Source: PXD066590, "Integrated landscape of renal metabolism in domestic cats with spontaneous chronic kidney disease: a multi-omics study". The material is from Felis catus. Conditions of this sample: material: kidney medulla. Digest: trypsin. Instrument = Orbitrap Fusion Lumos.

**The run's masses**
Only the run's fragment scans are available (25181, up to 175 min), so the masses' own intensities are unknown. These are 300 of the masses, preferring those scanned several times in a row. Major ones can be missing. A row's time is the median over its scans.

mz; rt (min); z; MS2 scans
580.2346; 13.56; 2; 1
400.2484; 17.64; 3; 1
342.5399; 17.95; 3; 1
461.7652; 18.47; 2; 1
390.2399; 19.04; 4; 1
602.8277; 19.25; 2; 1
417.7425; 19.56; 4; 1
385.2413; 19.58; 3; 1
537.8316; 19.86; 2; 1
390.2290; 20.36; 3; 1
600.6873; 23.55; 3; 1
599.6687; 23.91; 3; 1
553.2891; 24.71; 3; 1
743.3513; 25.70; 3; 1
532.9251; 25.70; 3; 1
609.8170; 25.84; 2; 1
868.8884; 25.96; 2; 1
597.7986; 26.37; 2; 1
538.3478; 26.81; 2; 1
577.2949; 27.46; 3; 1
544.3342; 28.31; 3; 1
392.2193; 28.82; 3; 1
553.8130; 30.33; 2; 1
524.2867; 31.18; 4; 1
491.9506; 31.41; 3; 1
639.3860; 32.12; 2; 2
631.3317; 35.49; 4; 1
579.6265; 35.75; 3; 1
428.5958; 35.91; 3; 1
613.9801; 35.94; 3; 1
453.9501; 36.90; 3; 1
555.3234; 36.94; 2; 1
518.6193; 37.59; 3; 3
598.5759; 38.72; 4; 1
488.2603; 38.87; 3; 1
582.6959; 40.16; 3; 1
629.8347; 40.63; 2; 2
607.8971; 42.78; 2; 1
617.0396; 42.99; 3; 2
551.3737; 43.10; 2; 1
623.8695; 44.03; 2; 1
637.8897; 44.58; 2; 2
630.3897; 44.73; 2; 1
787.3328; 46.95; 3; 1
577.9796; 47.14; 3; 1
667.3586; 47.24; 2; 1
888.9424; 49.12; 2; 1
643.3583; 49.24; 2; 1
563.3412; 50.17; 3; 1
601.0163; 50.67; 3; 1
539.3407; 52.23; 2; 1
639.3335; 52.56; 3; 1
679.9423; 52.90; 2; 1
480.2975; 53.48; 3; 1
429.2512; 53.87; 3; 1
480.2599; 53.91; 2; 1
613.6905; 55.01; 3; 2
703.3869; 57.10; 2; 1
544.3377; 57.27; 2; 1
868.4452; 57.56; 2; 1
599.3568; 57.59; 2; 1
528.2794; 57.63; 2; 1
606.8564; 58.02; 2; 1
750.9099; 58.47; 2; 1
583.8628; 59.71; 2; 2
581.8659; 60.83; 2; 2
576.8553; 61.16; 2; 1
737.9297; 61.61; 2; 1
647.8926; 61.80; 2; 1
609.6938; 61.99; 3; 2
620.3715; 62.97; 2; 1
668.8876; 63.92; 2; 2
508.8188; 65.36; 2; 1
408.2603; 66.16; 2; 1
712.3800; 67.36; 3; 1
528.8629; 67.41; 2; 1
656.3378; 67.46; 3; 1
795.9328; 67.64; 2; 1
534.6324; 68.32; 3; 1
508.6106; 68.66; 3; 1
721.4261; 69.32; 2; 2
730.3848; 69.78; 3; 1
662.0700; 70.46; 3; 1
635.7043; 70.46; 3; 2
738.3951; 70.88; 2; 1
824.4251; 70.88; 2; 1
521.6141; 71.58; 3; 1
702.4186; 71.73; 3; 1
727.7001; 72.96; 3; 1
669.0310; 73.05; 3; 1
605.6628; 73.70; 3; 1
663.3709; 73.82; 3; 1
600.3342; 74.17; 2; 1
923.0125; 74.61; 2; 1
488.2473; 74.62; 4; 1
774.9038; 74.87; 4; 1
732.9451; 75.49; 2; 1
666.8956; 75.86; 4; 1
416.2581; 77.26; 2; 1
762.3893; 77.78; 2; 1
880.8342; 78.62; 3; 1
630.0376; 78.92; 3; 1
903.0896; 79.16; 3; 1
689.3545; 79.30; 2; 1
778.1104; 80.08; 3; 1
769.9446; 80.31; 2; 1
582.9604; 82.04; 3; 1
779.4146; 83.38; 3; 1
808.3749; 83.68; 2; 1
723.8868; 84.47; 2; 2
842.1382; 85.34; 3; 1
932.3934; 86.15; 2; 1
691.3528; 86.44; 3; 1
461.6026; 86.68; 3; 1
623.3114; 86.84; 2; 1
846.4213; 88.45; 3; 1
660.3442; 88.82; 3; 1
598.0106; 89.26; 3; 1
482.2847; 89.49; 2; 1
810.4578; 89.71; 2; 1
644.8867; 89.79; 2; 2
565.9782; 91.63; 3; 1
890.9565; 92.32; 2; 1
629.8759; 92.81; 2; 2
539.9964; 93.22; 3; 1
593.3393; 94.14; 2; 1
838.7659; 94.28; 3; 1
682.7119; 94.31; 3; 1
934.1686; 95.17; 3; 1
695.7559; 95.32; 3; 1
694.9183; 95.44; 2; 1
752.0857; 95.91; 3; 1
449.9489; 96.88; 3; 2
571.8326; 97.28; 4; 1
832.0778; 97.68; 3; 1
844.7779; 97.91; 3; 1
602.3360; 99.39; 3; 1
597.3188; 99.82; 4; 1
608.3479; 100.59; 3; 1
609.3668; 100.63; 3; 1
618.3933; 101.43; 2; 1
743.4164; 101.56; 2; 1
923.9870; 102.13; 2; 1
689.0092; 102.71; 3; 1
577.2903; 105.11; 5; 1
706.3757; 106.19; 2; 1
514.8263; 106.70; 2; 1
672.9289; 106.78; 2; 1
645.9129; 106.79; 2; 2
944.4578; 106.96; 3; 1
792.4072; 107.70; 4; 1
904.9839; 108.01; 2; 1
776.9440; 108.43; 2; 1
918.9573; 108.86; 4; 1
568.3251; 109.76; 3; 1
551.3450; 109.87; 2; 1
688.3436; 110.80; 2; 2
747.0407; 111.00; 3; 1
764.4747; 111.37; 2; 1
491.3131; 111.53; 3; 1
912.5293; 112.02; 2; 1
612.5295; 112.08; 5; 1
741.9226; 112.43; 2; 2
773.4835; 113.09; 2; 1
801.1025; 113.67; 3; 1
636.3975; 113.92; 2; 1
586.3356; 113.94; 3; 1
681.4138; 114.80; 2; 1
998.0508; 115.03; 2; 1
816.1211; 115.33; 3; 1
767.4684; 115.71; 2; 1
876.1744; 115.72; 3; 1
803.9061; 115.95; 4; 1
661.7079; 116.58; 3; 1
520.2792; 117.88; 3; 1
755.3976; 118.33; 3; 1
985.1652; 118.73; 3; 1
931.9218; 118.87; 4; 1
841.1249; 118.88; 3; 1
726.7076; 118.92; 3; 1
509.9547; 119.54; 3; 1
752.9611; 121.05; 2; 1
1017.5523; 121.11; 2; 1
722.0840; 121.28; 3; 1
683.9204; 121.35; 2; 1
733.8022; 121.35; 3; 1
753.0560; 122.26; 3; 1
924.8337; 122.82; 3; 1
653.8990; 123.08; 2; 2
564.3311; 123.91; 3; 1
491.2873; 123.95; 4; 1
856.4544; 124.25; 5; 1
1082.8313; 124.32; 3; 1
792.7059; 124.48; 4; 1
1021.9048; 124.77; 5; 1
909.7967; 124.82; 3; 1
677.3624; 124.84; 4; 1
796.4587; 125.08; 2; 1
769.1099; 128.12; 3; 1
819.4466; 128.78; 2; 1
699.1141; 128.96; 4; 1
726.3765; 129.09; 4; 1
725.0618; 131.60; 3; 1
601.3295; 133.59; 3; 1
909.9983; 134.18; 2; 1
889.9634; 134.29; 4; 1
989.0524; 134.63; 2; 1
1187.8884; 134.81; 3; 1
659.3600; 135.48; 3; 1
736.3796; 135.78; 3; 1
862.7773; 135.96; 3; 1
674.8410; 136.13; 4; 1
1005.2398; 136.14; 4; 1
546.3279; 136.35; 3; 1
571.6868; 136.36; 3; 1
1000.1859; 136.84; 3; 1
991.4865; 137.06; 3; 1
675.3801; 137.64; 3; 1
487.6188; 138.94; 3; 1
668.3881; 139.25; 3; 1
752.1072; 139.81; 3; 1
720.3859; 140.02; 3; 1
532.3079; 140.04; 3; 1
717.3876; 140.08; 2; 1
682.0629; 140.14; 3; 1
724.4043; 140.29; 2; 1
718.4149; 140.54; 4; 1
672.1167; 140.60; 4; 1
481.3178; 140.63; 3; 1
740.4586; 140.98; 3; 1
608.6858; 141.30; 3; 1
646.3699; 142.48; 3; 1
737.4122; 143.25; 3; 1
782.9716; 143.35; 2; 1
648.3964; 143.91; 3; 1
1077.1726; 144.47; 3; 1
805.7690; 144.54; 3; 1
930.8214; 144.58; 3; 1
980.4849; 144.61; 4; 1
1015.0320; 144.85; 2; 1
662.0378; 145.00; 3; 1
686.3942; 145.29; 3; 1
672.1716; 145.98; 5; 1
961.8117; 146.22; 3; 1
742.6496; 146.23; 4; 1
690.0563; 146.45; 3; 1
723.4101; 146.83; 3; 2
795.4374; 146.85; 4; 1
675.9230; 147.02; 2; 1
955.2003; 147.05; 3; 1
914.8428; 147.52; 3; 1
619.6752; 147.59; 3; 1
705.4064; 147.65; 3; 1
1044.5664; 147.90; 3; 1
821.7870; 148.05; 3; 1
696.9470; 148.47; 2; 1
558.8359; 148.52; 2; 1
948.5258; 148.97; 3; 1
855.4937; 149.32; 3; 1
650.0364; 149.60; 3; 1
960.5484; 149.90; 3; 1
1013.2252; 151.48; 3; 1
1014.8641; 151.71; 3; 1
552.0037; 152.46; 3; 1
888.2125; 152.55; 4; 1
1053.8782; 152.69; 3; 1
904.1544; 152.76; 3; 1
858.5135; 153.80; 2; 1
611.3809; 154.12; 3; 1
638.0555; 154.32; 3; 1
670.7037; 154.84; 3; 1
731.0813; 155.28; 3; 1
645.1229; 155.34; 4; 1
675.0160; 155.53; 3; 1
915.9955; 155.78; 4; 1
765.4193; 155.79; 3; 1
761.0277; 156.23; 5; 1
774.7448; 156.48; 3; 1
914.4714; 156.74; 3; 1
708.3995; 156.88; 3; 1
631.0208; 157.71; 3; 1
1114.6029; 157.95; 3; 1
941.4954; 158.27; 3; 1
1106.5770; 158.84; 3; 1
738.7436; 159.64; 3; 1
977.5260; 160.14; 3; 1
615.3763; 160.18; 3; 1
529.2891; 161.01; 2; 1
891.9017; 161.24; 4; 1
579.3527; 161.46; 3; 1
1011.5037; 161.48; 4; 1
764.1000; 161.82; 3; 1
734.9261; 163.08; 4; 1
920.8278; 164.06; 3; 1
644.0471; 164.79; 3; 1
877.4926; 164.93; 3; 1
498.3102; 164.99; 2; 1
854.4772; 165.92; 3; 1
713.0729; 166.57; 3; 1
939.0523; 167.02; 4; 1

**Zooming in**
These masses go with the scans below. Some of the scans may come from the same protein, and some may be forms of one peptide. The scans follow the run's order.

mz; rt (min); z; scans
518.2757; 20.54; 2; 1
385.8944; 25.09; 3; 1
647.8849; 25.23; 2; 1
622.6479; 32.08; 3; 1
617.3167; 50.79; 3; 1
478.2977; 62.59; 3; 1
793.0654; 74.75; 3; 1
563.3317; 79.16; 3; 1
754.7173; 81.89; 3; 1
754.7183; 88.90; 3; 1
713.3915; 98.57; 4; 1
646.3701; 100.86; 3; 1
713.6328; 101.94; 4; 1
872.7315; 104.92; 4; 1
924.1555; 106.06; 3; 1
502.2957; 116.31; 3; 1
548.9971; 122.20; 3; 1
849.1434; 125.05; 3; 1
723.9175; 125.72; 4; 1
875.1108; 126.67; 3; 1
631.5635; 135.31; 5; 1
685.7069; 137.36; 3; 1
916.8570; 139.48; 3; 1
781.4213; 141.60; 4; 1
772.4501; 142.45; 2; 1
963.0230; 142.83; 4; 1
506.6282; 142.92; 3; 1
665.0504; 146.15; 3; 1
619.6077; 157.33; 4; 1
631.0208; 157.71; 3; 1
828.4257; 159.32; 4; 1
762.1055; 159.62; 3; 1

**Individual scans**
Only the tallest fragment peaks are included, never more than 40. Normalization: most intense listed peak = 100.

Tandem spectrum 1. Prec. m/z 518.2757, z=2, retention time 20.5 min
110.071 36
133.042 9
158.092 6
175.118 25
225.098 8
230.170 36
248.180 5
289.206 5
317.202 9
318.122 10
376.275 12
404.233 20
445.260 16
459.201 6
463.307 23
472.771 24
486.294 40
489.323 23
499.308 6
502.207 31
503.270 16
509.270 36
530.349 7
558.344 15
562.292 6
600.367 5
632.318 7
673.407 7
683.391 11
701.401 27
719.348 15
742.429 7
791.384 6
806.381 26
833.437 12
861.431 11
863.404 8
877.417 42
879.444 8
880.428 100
Identified fragments: y1 175.118 | y5 632.318 | y6 719.348 | b1 317.202 | b2 404.233 | b5 701.401 | b6 861.431 | y1-NH3 158.092 | y2-NH3 318.122 | y4-NH3 502.207 | b3-H2O 499.308 | b5-H2O 683.391 | a1 289.206 | a3 489.323 | a5 673.407 | a6 833.437 | parent-H2O++ 509.270 | C(cam) immonium 133.042 | whole tag 230.170
Peptide: [+229.1629]-SSLPSC[+57.0215]R
P(correct): 90%
Protein: medium-chain acyl-CoA ligase (ACSM1, A0ABI7Z394)

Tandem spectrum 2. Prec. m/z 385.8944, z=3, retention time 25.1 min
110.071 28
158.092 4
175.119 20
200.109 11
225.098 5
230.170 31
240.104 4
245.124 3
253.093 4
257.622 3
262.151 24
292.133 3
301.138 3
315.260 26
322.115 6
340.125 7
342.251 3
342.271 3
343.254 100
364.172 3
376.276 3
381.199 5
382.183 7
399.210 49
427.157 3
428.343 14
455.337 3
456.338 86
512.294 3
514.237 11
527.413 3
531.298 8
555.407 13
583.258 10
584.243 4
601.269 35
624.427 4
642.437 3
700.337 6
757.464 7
Identified fragments: y1 175.119 | y2 262.151 | y3 399.210 | y3++ 200.109 | y4 514.237 | y4++ 257.622 | y5 601.269 | y5++ 301.138 | y6 700.337 | b1 343.254 | b2 456.338 | b3 555.407 | b4 642.437 | b5 757.464 | y1-NH3 158.092 | y2-NH3 245.124 | y3-H2O 381.199 | y3-NH3 382.183 | y5-H2O 583.258 | y5-NH3 584.243 | y5-H2O++ 292.133 | b4-H2O 624.427 | a1 315.260 | a2 428.343 | a3 527.413 | int HS 225.098 | int DH 253.093 | int SDH-H2O 322.115 | int SDH 340.125 | int SDHS 427.157 | H immonium 110.071 | whole tag 230.170
Peptide: [+229.1629]-LLVSDHSR
P(correct): 99%
Protein: medium-chain acyl-CoA ligase (ACSM1, A0ABI7Z394)

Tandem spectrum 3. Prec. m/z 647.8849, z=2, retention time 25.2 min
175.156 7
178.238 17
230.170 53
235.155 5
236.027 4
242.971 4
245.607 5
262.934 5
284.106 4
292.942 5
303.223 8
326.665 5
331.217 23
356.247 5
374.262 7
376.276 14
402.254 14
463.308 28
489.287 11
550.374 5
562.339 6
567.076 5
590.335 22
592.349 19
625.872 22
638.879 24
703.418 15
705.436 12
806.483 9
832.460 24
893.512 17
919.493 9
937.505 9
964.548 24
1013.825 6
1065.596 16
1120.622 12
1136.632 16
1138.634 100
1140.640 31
Identified fragments: y1 376.276 | y2 463.308 | y3 592.349 | y4 705.436 | y5 806.483 | y6 893.512 | y7 964.548 | b1 331.217 | b2 402.254 | b3 489.287 | b4 590.335 | b5 703.418 | b6 832.460 | b7 919.493 | a1 303.223 | a2 374.262 | a4 562.339 | parent-H2O++ 638.879 | whole tag 230.170
Peptide: [+229.1629]-TASTIESK[+229.1629]
P(correct): 99%
Protein: IgG constant region (A0A291NHE9)

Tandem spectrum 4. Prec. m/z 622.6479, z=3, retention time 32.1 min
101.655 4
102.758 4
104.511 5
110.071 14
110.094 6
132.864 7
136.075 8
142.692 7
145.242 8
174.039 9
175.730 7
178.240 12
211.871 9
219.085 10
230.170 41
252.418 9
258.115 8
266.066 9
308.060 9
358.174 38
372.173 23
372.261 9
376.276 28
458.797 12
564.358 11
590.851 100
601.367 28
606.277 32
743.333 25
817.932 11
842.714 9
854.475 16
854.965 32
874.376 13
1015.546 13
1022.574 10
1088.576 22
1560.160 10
Identified fragments: y1 376.276 | y3 564.358 | b3 606.277 | b4 743.333 | b4++ 372.173 | b5 874.376 | H immonium 110.071 | whole tag 230.170
Peptide: [+229.1629]-TC[+57.0215]DHMPALM[+15.9949]STK[+229.1629]
P(correct): 90%
Protein: Plasmalemma vesicle associated protein (PLVAP, A0ABI8A7S7)

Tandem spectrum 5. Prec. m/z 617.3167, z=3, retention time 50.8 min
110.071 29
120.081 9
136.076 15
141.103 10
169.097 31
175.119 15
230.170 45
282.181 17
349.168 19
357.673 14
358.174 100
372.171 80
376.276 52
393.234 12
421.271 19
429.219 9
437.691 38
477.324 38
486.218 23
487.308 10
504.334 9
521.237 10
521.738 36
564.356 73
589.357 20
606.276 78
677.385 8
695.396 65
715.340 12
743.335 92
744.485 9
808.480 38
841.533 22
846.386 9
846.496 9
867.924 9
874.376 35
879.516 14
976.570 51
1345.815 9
Compared with scan 4, the neutral mass is about 15.99 Da lighter. Recurring here: that scan's b3, b4, b4++, b5, y1 and y3.
Identified fragments: y1 376.276 | y2 477.324 | y3 564.356 | y4 695.396 | y5 808.480 | y6 879.516 | y7 976.570 | b3 606.276 | b4 743.335 | b4++ 372.171 | b5 874.376 | b5++ 437.691 | b6++ 486.218 | b7++ 521.738 | y4-H2O 677.385 | a4 715.340 | a5 846.386 | int PA-CO 141.103 | int PA 169.097 | int PAL 282.181 | H immonium 110.071 | whole tag 230.170
Peptide: [+229.1629]-TC[+57.0215]DHMPALMSTK[+229.1629]
P(correct): 99%
Protein: Plasmalemma vesicle associated protein (PLVAP, A0ABI8A7S7)

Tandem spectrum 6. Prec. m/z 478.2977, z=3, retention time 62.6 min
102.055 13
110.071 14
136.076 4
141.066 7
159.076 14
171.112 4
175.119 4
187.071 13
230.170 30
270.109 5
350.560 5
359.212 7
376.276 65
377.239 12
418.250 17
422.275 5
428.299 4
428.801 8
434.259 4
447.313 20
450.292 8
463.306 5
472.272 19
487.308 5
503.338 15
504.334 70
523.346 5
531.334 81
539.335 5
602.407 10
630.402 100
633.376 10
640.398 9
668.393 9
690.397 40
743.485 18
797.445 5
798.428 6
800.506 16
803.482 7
Identified fragments: y1 376.276 | y2 447.313 | y3 504.334 | y4 633.376 | y5 690.397 | y6 803.482 | b2 418.250 | b3 531.334 | b4 630.402 | b5 743.485 | b6 800.506 | y3-NH3 487.308 | a3 503.338 | a4 602.407 | int GE-CO 159.076 | int LG 171.112 | int GE 187.071 | E immonium 102.055 | whole tag 230.170
Peptide: [+229.1629]-STLVLGEGAK[+229.1629]
P(correct): 99%
Protein: Protein AMBP (AMBP, E1CJT2)

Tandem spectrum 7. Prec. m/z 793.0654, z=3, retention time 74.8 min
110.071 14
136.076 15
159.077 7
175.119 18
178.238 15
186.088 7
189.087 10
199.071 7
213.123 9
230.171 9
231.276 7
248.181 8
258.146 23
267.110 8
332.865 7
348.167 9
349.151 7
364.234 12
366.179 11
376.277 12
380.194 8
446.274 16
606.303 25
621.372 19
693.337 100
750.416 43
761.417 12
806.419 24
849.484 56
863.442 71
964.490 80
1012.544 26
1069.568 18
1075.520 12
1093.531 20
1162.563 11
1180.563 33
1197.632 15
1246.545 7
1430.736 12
Identified fragments: y1 175.119 | y4 446.274 | y5 606.303 | y6 693.337 | y7 806.419 | y8 863.442 | y9 964.490 | y10 1093.531 | y11 1180.563 | b2 159.077 | b3 258.146 | b6 621.372 | b7 750.416 | b8 849.484 | b9 1012.544 | b10 1069.568 | b11 1197.632 | y10-H2O 1075.520 | y11-H2O 1162.563 | int GQ 186.088 | int HE 267.110 | int HEV-H2O 348.167 | int YGQ 349.151 | int LLH 364.234 | int HEV 366.179 | int LHE 380.194 | H immonium 110.071 | Y immonium 136.076
Peptide: TGVLLHEVYGQSETGISC[+57.0215]GTLR
P(correct): 99%
Protein: medium-chain acyl-CoA ligase (ACSM1, A0ABI7Z394)

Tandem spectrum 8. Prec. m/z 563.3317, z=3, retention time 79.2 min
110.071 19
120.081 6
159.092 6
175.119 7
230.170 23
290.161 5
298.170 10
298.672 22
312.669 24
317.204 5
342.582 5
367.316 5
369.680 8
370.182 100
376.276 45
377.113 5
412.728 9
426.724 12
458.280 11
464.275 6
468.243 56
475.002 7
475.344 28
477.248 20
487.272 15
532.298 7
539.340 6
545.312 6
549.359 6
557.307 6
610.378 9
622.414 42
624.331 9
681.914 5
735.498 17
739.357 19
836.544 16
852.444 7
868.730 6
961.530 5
Identified fragments: y1 376.276 | y2 475.344 | y3 622.414 | y4 735.498 | y5 836.544 | b2 487.272 | b3 624.331 | b3++ 312.669 | b4 739.357 | b4++ 370.182 | b5 852.444 | b5++ 426.724 | b6++ 477.248 | b6-H2O++ 468.243 | H immonium 110.071 | F immonium 120.081 | whole tag 230.170
Peptide: [+229.1629]-QEHDITLFVK[+229.1629]
P(correct): 99%
Protein: Chloride intracellular channel protein (CLIC6, A0ABI7XXY1)

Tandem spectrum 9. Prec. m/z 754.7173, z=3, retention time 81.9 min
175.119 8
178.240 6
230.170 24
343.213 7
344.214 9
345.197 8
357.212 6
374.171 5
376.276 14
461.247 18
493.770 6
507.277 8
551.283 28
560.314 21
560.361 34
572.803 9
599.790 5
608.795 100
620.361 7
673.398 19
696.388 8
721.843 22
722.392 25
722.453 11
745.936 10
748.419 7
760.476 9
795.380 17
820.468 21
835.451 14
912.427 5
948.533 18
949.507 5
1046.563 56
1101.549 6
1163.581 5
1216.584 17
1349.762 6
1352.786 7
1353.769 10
Identified fragments: y1 175.119 | y5 461.247 | y6 560.314 | y7 673.398 | y8 820.468 | y9 949.507 | y10 1046.563 | b4++ 357.212 | b6++ 493.770 | b7 1101.549 | b7++ 551.283 | b8 1216.584 | b8++ 608.795 | b10++ 721.843 | b11++ 795.380 | b4-NH3 696.388 | b8-H2O++ 599.790 | int PEF 374.171 | whole tag 230.170
Peptide: [+229.1629]-RPTEIC[+57.0215]DDPEFIVGGATR
P(correct): 99%
Protein: Calpain-2 catalytic subunit (CAPN2, A0ABI7WJN4)

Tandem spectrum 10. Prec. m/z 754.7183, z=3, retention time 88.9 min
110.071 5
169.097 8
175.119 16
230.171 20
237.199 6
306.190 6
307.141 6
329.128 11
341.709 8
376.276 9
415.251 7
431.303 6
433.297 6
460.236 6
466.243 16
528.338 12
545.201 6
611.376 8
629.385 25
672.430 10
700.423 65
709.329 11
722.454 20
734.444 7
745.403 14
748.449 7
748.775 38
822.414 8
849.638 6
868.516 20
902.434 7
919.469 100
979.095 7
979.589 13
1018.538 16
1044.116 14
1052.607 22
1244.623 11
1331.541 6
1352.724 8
Identified fragments: y1 175.119 | y3 466.243 | y5 709.329 | y6 822.414 | y7 919.469 | y7++ 460.236 | y8 1018.538 | b2 415.251 | b3 528.338 | b4 629.385 | b5 700.423 | b7 868.516 | b10 1244.623 | y7-NH3 902.434 | b4-H2O 611.376 | a5 672.430 | int AP 169.097 | int PAC[+57.0215] 329.128 | int PAC[+57.0215]SE 545.201 | whole tag 230.171
Peptide: [+229.1629]-GQLTAPAC[+57.0215]SEVPLQDYQR
P(correct): 99%
Protein: Enoyl-[acyl-carrier-protein] reductase, mitochondrial (MECR, A0ABI8A2H0)

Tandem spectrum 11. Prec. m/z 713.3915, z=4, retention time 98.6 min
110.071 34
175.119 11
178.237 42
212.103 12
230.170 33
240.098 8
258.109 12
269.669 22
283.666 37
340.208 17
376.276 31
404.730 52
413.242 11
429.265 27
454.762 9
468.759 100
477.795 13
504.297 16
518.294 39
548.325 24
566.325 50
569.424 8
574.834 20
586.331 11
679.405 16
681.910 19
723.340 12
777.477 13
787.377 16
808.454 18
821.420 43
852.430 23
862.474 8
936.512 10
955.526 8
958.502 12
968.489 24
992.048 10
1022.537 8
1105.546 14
Identified fragments: y1 376.276 | y3 548.325 | b2 429.265 | b3 566.325 | b3++ 283.666 | b4 679.405 | b4++ 340.208 | b5 808.454 | b5++ 404.730 | b6 936.512 | b6++ 468.759 | b7++ 518.294 | b8++ 574.834 | int EQ-H2O 240.098 | int EQ 258.109 | H immonium 110.071 | whole tag 230.170
Peptide: [+229.1629]-AQHLEQVLLQQQTHFGTNGDK[+229.1629]
P(correct): 90%
Protein: Lactotransferrin (LTF, A0ABI7ZHK1)

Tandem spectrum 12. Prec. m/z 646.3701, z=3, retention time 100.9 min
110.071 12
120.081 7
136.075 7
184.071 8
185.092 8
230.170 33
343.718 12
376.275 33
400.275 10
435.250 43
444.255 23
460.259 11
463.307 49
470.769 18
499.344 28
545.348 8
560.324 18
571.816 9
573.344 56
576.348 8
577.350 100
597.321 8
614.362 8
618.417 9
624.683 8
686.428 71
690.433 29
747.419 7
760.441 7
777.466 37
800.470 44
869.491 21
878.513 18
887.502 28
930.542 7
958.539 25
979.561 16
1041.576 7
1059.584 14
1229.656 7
Identified fragments: y1 376.275 | y2 463.307 | y3 577.350 | y4 690.433 | y5 777.466 | y6 878.513 | y7 979.561 | b2 460.259 | b3 573.344 | b4 686.428 | b5 800.470 | b6 887.502 | b7 958.539 | b8 1059.584 | y3-NH3 560.324 | y5-NH3 760.441 | b6-H2O 869.491 | b8-H2O 1041.576 | b10-H2O 1229.656 | a3 545.348 | a7 930.542 | whole tag 230.170
Peptide: [+229.1629]-ETLLNSATTSLNSK[+229.1629]
P(correct): 99%
Protein: T-complex protein 1 subunit delta (CCT4, A0ABI7VRY6)

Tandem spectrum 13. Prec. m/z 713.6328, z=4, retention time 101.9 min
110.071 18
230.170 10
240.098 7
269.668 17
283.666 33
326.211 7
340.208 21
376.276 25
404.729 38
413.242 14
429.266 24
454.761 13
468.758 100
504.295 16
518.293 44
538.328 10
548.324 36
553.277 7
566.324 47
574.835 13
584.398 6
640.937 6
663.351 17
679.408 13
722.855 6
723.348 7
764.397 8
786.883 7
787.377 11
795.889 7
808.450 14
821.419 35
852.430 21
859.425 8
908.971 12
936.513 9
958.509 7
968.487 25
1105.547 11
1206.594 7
Relative to scan 11, the neutral mass is about 0.97 Da heavier. The peaks in common include that scan's b5, b5++, b6, b6++, b7++, b8++, y1 and y3.
Identified fragments: y1 376.276 | y3 548.324 | y4 663.351 | y5 764.397 | y6 821.419 | y7 968.487 | y8 1105.547 | y8++ 553.277 | y9 1206.594 | y12++ 795.889 | y13++ 852.430 | y14++ 908.971 | y15++ 958.509 | b2 429.266 | b3 566.324 | b3++ 283.666 | b4 679.408 | b4++ 340.208 | b5 808.450 | b5++ 404.729 | b6 936.513 | b6++ 468.758 | b7++ 518.293 | b8++ 574.835 | y11-H2O++ 722.855 | y11-NH3++ 723.348 | y12-H2O++ 786.883 | y12-NH3++ 787.377 | a3 538.328 | H immonium 110.071 | whole tag 230.170
Peptide: [+229.1629]-AQHLEQVLLQQQTHFGTN[+0.9840]GDK[+229.1629]
P(correct): 99%
Protein: Lactotransferrin (LTF, A0ABI7ZHK1)

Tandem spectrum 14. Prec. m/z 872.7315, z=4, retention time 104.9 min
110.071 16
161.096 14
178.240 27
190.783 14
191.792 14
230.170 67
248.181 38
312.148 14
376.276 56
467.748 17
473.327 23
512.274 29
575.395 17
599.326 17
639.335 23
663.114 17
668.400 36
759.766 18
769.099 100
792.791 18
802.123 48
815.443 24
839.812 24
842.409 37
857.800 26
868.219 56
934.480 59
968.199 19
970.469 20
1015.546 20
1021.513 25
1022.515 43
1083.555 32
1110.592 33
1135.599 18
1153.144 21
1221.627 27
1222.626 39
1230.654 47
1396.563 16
Identified fragments: nothing assigned
Peptide: no peptide assigned

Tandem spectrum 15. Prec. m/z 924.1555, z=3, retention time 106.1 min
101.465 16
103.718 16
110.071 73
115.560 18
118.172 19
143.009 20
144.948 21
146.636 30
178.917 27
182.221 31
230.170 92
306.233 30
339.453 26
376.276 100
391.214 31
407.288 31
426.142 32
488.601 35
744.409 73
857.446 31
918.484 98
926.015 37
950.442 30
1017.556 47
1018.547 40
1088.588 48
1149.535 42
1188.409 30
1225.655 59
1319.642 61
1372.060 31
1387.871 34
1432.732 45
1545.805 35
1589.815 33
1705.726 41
Identified fragments: y1 376.276 | y6 918.484 | y7 1017.556 | y8 1088.588 | y9 1225.655 | b5 744.409 | b9 1149.535 | b11 1319.642 | b12 1432.732 | b13 1545.805 | H immonium 110.071 | whole tag 230.170
Peptide: [+229.1629]-QTIGN[+0.9840]SC[+57.0215]GTIGLIHAVANNQDK[+229.1629]
P(correct): 85%
Protein: Ubiquitin carboxyl-terminal hydrolase (UCHL1, A0ABI7ZPN9)

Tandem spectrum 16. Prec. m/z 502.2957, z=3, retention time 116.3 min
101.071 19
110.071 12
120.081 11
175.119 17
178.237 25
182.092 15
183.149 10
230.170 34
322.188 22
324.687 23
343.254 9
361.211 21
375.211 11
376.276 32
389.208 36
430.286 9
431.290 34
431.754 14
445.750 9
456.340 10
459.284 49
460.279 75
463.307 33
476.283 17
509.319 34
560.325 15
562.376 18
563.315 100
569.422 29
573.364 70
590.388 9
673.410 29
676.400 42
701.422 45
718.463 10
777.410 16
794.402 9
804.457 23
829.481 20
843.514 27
Identified fragments: y1 175.119 | y4 476.283 | y5 563.315 | y6 676.400 | y7 804.457 | b1 361.211 | b2 460.279 | b3 573.364 | b4 701.422 | b5 829.481 | Q immonium 101.071 | whole tag 230.170
Peptide: [+229.1629]-MVLQQISTSLR
P(correct): 99%
Protein: medium-chain acyl-CoA ligase (ACSM1, A0ABI7Z394)

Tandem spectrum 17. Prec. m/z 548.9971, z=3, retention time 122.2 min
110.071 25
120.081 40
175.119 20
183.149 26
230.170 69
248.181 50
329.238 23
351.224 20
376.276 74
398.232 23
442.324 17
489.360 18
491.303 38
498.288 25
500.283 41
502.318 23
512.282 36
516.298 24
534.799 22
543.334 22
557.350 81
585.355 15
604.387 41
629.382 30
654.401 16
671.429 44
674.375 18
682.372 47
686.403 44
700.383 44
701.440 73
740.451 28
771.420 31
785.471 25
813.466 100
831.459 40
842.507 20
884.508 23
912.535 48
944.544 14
Identified fragments: y1 376.276 | y2 491.303 | y3 604.387 | y4 701.440 | y4++ 351.224 | b1 329.238 | b4 671.429 | b5 831.459 | b6 944.544 | b4-NH3 654.401 | whole tag 230.170
Peptide: [+229.1629]-VQTLC[+57.0215]LPLDK[+229.1629]
P(correct): 99%
Protein: Plasmalemma vesicle associated protein (PLVAP, A0ABI8A7S7)

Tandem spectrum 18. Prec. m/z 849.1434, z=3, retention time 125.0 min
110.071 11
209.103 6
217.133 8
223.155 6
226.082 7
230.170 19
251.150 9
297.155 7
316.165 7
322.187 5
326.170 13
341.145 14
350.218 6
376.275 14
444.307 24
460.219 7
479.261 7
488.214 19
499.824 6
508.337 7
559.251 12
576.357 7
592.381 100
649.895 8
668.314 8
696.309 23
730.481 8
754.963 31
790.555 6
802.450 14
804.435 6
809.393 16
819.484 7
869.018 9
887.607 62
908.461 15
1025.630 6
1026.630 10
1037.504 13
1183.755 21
Identified fragments: y1 376.275 | y3 790.555 | y4 887.607 | y4++ 444.307 | y5++ 508.337 | y7 1183.755 | y7++ 592.381 | y8++ 649.895 | y10++ 754.963 | y11++ 819.484 | y12++ 869.018 | b3 341.145 | b4 488.214 | b5 559.251 | b6 696.309 | b7 809.393 | b8 908.461 | b9 1037.504 | y5-NH3++ 499.824 | b2-H2O 226.082 | a4 460.219 | a6 668.314 | int AH 209.103 | int HL-CO 223.155 | int HL 251.150 | int PAQ 297.155 | int PFA 316.165 | int AHL 322.187 | int VEP 326.170 | int HLV 350.218 | int HLVE 479.261 | H immonium 110.071 | whole tag 230.170
Peptide: [+42.0106]-SNPFAHLVEPLDPAQPGK[+229.1629]K[+229.1629]
P(correct): 99%
Protein: Iron-responsive element-binding protein 1 (ACO1, A0ABI7X6T6)

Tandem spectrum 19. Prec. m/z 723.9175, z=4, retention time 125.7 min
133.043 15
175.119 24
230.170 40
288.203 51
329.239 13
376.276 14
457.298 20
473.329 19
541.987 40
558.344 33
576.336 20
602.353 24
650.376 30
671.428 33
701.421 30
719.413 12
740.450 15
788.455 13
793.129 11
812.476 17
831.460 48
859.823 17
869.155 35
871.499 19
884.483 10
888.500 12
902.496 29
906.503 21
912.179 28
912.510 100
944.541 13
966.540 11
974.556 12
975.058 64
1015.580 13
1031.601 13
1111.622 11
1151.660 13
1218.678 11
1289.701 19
Relative to scan 17, the neutral mass is about 1247.67 Da heavier. Shared peaks include scan 17's b1, b4, b5 and b6. Moved by the same mass, divided by the ion's charge: scan 17's y4++ to 975.058 (y12++ here).
Identified fragments: y1 175.119 | y2 288.203 | y7 1151.660 | y7++ 576.336 | y9++ 812.476 | y9+++ 541.987 | y12++ 975.058 | y12+++ 650.376 | y13++ 1031.601 | y14++ 1111.622 | y16++ 1218.678 | b1 329.239 | b2 457.298 | b3 558.344 | b4 671.428 | b5 831.460 | b6 944.541 | b11++ 871.499 | b16+++ 869.155 | y12-NH3++ 966.540 | parent-H2O++++ 719.413 | C(cam) immonium 133.043 | whole tag 230.170
Peptide: [+229.1629]-VQTLC[+57.0215]LPLDK[+229.1629]DK[+229.1629]FETELR
P(correct): 99%
Protein: Plasmalemma vesicle associated protein (PLVAP, A0ABI8A7S7)

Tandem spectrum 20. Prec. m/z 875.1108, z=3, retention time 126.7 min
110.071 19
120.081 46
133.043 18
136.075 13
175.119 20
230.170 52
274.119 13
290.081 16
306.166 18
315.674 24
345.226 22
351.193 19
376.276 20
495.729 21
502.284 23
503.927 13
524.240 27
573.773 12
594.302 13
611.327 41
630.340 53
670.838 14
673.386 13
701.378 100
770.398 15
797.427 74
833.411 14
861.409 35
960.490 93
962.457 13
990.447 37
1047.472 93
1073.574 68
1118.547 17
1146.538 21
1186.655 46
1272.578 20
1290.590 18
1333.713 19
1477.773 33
Identified fragments: y1 175.119 | y3 345.226 | y5 611.327 | y5++ 306.166 | y7 797.427 | y8 960.490 | y9 1073.574 | y10 1186.655 | y11 1333.713 | y13 1477.773 | b3 502.284 | b4 630.340 | b5 701.378 | b6 861.409 | b7 990.447 | b8 1047.472 | b9 1146.538 | b11 1290.590 | y5-NH3 594.302 | b11-H2O 1272.578 | a5 673.386 | a6 833.411 | a7 962.457 | a9 1118.547 | int C[+57.0215]E 290.081 | H immonium 110.071 | F immonium 120.081 | C(cam) immonium 133.043 | Y immonium 136.075 | whole tag 230.170
Peptide: [+229.1629]-SGQQAC[+57.0215]EGVGSFLLYSVHEGIR
P(correct): 99%
Protein: EGF-like domain-containing protein (LRP1, A0ABI7YCZ1)

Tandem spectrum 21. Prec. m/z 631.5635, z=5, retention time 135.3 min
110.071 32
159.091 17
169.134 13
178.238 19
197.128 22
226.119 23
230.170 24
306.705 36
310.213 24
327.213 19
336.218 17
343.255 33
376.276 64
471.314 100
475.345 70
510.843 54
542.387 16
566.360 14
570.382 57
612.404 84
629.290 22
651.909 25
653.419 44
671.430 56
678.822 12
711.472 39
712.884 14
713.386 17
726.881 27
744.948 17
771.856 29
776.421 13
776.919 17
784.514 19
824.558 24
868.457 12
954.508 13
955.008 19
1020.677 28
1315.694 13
Identified fragments: y1 376.276 | y2 475.345 | y3 612.404 | y3++ 306.705 | y4 711.472 | y5 824.558 | y7 1020.677 | y7++ 510.843 | y10++ 651.909 | y11++ 744.948 | b1 343.255 | b2 471.314 | b3 570.382 | b4 671.430 | b5 784.514 | b10 1315.694 | b11++ 726.881 | b12++ 776.421 | b15++ 954.508 | y8-NH3++ 566.360 | b4-H2O 653.419 | a3 542.387 | int PV-CO 169.134 | int PV 197.128 | int PQ 226.119 | int PVL 310.213 | H immonium 110.071 | W immonium 159.091 | whole tag 230.170 | b12++ 13C 776.919 | b15++ 13C 955.008
Peptide: [+229.1629]-LQVTLETEDGHVLWGPQPVLVHVK[+229.1629] as its M+1 isotope
P(correct): 99%
Protein: Cadherin domain-containing protein (CDH16, A0ABI7W4K3)

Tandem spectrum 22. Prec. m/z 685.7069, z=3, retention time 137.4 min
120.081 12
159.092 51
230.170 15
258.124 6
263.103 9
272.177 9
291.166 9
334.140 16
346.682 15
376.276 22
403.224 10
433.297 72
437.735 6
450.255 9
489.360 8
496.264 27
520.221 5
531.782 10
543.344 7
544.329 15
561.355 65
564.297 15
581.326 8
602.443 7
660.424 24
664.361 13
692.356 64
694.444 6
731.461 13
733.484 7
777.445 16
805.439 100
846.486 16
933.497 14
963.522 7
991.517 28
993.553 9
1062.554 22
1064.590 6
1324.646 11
Identified fragments: y1 376.276 | y2 433.297 | y3 561.355 | y4 660.424 | y5 731.461 | y6 846.486 | y7 993.553 | y8 1064.590 | b2 450.255 | b3 564.297 | b4 692.356 | b5 805.439 | b6 991.517 | b7 1062.554 | b9 1324.646 | y3-H2O 543.344 | y3-NH3 544.329 | a4 664.361 | a5 777.445 | a6 963.522 | int WA 258.124 | int FD 263.103 | int AFD 334.140 | int WAFD 520.221 | F immonium 120.081 | W immonium 159.092 | whole tag 230.170
Peptide: [+229.1629]-GYNQLWAFDAVQGK[+229.1629]
P(correct): 99%
Protein: Protein AMBP (AMBP, E1CJT2)

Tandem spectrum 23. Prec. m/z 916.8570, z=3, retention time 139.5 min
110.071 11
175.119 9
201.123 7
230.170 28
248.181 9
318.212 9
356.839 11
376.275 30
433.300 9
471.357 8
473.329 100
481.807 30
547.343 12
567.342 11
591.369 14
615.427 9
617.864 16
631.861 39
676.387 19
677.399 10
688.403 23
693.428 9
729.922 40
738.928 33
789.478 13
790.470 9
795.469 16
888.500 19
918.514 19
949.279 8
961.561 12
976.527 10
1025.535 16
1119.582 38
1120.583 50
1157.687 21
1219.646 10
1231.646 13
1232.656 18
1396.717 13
Identified fragments: y1 376.275 | y2 473.329 | b4++ 481.807 | b6++ 567.342 | b7++ 631.861 | b8++ 688.403 | b9++ 738.928 | b10++ 795.469 | b12++ 888.500 | b14++ 1025.535 | b9-H2O++ 729.922 | whole tag 230.170
Peptide: [+229.1629]-K[+229.1629]FLDGNELTLADC[+57.0215]NLLPK[+229.1629]
P(correct): 99%
Protein: Chloride intracellular channel protein (CLIC1, A0ABI7Y7D5)

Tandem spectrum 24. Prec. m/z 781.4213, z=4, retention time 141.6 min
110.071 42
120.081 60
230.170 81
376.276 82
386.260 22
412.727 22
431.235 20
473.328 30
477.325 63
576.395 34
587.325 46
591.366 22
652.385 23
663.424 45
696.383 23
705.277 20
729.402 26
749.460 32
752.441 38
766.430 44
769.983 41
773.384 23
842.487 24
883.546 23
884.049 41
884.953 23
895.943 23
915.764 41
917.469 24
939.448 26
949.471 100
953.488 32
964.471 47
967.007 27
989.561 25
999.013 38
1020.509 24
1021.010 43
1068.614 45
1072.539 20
Identified fragments: y1 376.276 | y2 477.325 | y3 576.395 | y4 663.424 | b14++ 884.953 | b15++ 949.471 | b16++ 999.013 | b17++ 1072.539 | H immonium 110.071 | F immonium 120.081 | whole tag 230.170
Peptide: [+229.1629]-M[+15.9949]QLDSTIGIHPVC[+57.0215]AEVFTTLSVTK[+229.1629] as its M+1 isotope
P(correct): 90%
Protein: Thioredoxin reductase 1, cytoplasmic (TXNRD1, A0ABI7XWG7)

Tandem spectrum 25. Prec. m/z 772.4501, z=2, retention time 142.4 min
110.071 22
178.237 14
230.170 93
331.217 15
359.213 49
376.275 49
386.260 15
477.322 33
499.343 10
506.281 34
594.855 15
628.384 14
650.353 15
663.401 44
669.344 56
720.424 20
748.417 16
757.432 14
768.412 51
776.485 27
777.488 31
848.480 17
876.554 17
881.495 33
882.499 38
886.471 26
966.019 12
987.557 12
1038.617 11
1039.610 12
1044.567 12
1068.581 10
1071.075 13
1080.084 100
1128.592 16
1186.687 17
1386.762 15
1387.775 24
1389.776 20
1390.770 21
Identified fragments: y1 376.275 | y2 477.322 | y3 663.401 | y4 776.485 | y6 1038.617 | b1 359.213 | b2 506.281 | b3 669.344 | b4 768.412 | b5 881.495 | a1 331.217 | whole tag 230.170
Peptide: [+229.1629]-EFYVLWTK[+229.1629]
P(correct): 99%
Protein: Calpain-2 catalytic subunit (CAPN2, A0ABI7WJN4)

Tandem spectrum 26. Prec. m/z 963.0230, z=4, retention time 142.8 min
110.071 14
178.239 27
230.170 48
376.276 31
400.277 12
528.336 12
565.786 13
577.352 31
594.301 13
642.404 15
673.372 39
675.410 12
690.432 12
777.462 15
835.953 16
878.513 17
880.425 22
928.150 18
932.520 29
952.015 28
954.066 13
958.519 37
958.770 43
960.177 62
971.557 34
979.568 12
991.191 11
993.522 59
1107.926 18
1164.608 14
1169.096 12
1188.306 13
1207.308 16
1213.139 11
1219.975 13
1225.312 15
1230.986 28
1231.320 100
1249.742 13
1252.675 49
Relative to scan 12, the neutral mass is about 1911.97 Da heavier. The peaks in common include that scan's y1, y3, y4, y5, y6 and y7.
Identified fragments: y1 376.276 | y3 577.352 | y4 690.432 | y5 777.462 | y6 878.513 | y7 979.568 | y15++ 932.520 | y21++ 1252.675 | y24+++ 960.177 | y30+++ 1188.306 | b2 400.277 | b4 642.404 | b7 971.557 | b10++ 673.372 | b13++ 835.953 | b16++ 993.522 | b25+++ 991.191 | parent-H2O++++ 958.519 | parent-NH3++++ 958.770 | whole tag 230.170
Peptide: [+229.1629]-GIEILTDMSRPVELSDRETLLNSATTSLNSK[+229.1629]
P(correct): 90%
Protein: T-complex protein 1 subunit delta (CCT4, A0ABI7VRY6)

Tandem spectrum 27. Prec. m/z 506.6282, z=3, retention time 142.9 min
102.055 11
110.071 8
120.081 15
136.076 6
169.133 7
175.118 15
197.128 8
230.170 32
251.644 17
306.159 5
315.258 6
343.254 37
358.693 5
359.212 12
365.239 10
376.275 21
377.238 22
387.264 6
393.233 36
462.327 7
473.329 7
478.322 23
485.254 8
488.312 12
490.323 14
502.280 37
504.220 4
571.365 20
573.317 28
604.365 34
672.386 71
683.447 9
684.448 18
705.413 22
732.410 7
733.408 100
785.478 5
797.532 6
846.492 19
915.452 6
Identified fragments: y1 175.118 | y2 306.159 | y4 502.280 | y4++ 251.644 | y5 573.317 | y6 672.386 | b1 377.238 | b2 490.323 | b3 604.365 | b4 733.408 | b5 846.492 | y4-NH3 485.254 | a2 462.327 | a4 705.413 | int PV-CO 169.133 | int PV 197.128 | E immonium 102.055 | F immonium 120.081 | whole tag 230.170
Peptide: [+229.1629]-FLNEIVAPVMR
P(correct): 99%
Protein: Prenylcysteine oxidase 1 (PCYOX1, A0ABI7X930)

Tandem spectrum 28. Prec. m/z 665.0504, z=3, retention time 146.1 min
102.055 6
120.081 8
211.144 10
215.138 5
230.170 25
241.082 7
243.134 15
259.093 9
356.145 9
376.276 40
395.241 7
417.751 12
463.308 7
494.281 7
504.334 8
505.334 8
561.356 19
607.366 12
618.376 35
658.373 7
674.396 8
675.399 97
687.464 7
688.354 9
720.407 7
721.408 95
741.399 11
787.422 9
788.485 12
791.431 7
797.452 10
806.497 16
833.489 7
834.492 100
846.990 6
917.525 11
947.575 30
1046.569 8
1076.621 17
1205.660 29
Identified fragments: y1 376.276 | y2 504.334 | y3 561.356 | y4 618.376 | y5 675.399 | y6 788.485 | y7 917.525 | y8 1046.569 | b2 494.281 | b3 607.366 | b4 721.408 | b5 834.492 | b6 947.575 | b7 1076.621 | b8 1205.660 | y5-NH3 658.373 | a5 806.497 | int TL 215.138 | int EE-H2O 241.082 | int LE 243.134 | int EE 259.093 | E immonium 102.055 | whole tag 230.170
Peptide: [+229.1629]-YTLNILEEIGGGQK[+229.1629]
P(correct): 99%
Protein: Lymphocyte cytosolic protein 1 (LCP1, A0ABI7ZKA3)

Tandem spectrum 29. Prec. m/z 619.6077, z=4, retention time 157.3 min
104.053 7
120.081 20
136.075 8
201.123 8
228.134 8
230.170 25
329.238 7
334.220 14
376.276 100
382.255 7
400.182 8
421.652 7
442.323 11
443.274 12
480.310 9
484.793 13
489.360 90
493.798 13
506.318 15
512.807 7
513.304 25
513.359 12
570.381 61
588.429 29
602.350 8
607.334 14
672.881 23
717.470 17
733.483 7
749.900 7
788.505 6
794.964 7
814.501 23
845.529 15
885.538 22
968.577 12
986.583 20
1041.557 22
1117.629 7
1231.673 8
Identified fragments: y1 376.276 | y2 489.360 | y3 588.429 | y4 717.470 | y5 788.505 | y6 845.529 | b1 329.238 | b2 442.323 | b3 513.359 | b4 570.381 | b6 814.501 | b7 885.538 | b8 986.583 | b9 1117.629 | b10 1231.673 | b8-H2O 968.577 | int NL 228.134 | int NLGD 400.182 | M immonium 104.053 | F immonium 120.081 | whole tag 230.170
Peptide: [+229.1629]-VLAGPFATMNLGDLGAEVIK[+229.1629] as its M+1 isotope
P(correct): 99%
Protein: Succinyl-CoA:glutarate-CoA transferase (SUGCT, A0ABI7XEL0)

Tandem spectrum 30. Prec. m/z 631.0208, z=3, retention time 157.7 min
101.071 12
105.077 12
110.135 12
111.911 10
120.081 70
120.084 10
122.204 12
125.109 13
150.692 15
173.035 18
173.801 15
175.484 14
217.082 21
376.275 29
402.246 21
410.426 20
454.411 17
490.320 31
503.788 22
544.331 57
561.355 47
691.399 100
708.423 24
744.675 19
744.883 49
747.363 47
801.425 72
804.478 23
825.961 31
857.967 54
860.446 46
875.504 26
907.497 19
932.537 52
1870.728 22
Identified fragments: y3 402.246 | y6 747.363 | y7 860.446 | b3 544.331 | b4 691.399 | b5 804.478 | b6 932.537 | Q immonium 101.071 | F immonium 120.081
Peptide: [+229.1629]-VSQFLQVLETDLNR
P(correct): 99%
Protein: Conserved oligomeric Golgi complex subunit 8 (COG8, A0ABI7WAT8)

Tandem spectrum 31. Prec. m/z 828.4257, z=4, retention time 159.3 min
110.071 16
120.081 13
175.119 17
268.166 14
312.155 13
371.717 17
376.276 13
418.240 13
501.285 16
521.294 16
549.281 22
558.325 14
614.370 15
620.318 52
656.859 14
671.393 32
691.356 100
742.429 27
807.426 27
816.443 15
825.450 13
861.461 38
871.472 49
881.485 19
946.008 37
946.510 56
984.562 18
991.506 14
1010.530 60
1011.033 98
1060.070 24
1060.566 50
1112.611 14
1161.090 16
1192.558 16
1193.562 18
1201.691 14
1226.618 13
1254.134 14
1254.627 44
Identified fragments: y1 175.119 | y4 418.240 | y5 549.281 | y6 620.318 | y7 691.356 | y9 861.461 | y12 1192.558 | b3 501.285 | b4 614.370 | b5 671.393 | b6 742.429 | b7 871.472 | b8 984.562 | b10 1112.611 | b16++ 881.485 | b17++ 946.008 | b18++ 1010.530 | b19++ 1060.070 | b21++ 1161.090 | b23++ 1254.134 | H immonium 110.071 | b17++ 13C 946.510 | b18++ 13C 1011.033 | b19++ 13C 1060.566 | y12 13C 1193.562
Peptide: [+229.1629]-AAELGAELGAQAISHLEEVSDEGIAAMATAR
P(correct): 99%
Protein: Probable imidazolonepropionase (AMDHD1, A0ABI7XUB9)

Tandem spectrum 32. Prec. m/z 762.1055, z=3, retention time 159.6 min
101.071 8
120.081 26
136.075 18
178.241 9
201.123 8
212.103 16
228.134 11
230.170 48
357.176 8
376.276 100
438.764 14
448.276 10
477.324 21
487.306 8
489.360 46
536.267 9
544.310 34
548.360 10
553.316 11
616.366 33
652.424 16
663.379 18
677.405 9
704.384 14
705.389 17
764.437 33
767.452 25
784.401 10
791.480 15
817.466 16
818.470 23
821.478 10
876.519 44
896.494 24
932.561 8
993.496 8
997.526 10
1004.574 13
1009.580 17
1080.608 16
Identified fragments: y1 376.276 | y2 489.360 | y3 652.424 | y4 767.452 | y5 896.494 | y6 1009.580 | y7 1080.608 | b2 448.276 | b4 616.366 | b6 876.519 | b7 1004.574 | int TV 201.123 | Q immonium 101.071 | F immonium 120.081 | Y immonium 136.075 | whole tag 230.170
Peptide: [+229.1629]-AFPAFLQTVALEDYLK[+229.1629]
P(correct): 99%
Protein: NADH:ubiquinone oxidoreductase complex assembly factor 6 (NDUFAF6, A0ABI7YK49)
Further peaks fit a co-eluting peptide: [+229.1629]-TMLELLNQLDGFEATK[+229.1629]/3 at m/z 761.09, with y2 477.324 | y3 548.360 | y4 677.405 | b4 704.384 | b5 817.466

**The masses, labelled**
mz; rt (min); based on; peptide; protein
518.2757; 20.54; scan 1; [+229.1629]-SSLPSC[+57.0215]R; ACSM1
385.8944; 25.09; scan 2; [+229.1629]-LLVSDHSR; ACSM1
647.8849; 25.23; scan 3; [+229.1629]-TASTIESK[+229.1629]; IgG constant region (A0A291NHE9)
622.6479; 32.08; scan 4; [+229.1629]-TC[+57.0215]DHMPALM[+15.9949]STK[+229.1629]; PLVAP
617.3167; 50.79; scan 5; [+229.1629]-TC[+57.0215]DHMPALMSTK[+229.1629]; PLVAP
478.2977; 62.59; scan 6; [+229.1629]-STLVLGEGAK[+229.1629]; AMBP
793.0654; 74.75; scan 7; TGVLLHEVYGQSETGISC[+57.0215]GTLR; ACSM1
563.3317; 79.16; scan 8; [+229.1629]-QEHDITLFVK[+229.1629]; CLIC6
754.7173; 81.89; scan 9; [+229.1629]-RPTEIC[+57.0215]DDPEFIVGGATR; CAPN2
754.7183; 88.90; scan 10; [+229.1629]-GQLTAPAC[+57.0215]SEVPLQDYQR; MECR
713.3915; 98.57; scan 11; [+229.1629]-AQHLEQVLLQQQTHFGTNGDK[+229.1629]; LTF
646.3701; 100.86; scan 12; [+229.1629]-ETLLNSATTSLNSK[+229.1629]; CCT4
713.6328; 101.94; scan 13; [+229.1629]-AQHLEQVLLQQQTHFGTN[+0.9840]GDK[+229.1629]; LTF
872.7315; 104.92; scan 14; unknown; -
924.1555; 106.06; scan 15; [+229.1629]-QTIGN[+0.9840]SC[+57.0215]GTIGLIHAVANNQDK[+229.1629]; UCHL1
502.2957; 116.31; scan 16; [+229.1629]-MVLQQISTSLR; ACSM1
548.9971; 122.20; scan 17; [+229.1629]-VQTLC[+57.0215]LPLDK[+229.1629]; PLVAP
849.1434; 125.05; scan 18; [+42.0106]-SNPFAHLVEPLDPAQPGK[+229.1629]K[+229.1629]; ACO1
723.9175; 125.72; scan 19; [+229.1629]-VQTLC[+57.0215]LPLDK[+229.1629]DK[+229.1629]FETELR; PLVAP
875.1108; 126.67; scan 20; [+229.1629]-SGQQAC[+57.0215]EGVGSFLLYSVHEGIR; LRP1
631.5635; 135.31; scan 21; [+229.1629]-LQVTLETEDGHVLWGPQPVLVHVK[+229.1629] as its M+1 isotope; CDH16
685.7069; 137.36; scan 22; [+229.1629]-GYNQLWAFDAVQGK[+229.1629]; AMBP
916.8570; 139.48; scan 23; [+229.1629]-K[+229.1629]FLDGNELTLADC[+57.0215]NLLPK[+229.1629]; CLIC1
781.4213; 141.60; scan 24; [+229.1629]-M[+15.9949]QLDSTIGIHPVC[+57.0215]AEVFTTLSVTK[+229.1629] as its M+1 isotope; TXNRD1
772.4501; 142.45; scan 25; [+229.1629]-EFYVLWTK[+229.1629]; CAPN2
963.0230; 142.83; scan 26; [+229.1629]-GIEILTDMSRPVELSDRETLLNSATTSLNSK[+229.1629]; CCT4
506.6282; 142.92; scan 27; [+229.1629]-FLNEIVAPVMR; PCYOX1
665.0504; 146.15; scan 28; [+229.1629]-YTLNILEEIGGGQK[+229.1629]; LCP1
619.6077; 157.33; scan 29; [+229.1629]-VLAGPFATMNLGDLGAEVIK[+229.1629] as its M+1 isotope; SUGCT
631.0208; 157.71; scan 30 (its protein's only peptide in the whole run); [+229.1629]-VSQFLQVLETDLNR; COG8 (rests on one peptide)
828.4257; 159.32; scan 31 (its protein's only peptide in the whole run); [+229.1629]-AAELGAELGAQAISHLEEVSDEGIAAMATAR; AMDHD1 (rests on one peptide)
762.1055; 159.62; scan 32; [+229.1629]-AFPAFLQTVALEDYLK[+229.1629]; NDUFAF6

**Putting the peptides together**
- Scans 1, 2, 7 and 16: 4 peptides of medium-chain acyl-CoA ligase (ACSM1, A0ABI7Z394). These scans cover residues 186-193, 246-252, 323-333 and 359-380 of its 577 residues.
- Scans 4, 5, 17 and 19: 3 peptides of Plasmalemma vesicle associated protein (PLVAP, A0ABI8A7S7). These scans cover residues 220-237 and 270-281 of its 481 residues.
- Scans 6 and 22: 2 peptides of Protein AMBP (AMBP, E1CJT2). These scans cover residues 66-75 and 298-311 of its 352 residues.
- Scans 9 and 25: 2 peptides of Calpain-2 catalytic subunit (CAPN2, A0ABI7WJN4). These scans cover residues 77-94 and 596-603 of its 804 residues.
- Scans 12 and 26: 2 peptides of T-complex protein 1 subunit delta (CCT4, A0ABI7VRY6). These scans cover residues 233-263 of its 628 residues.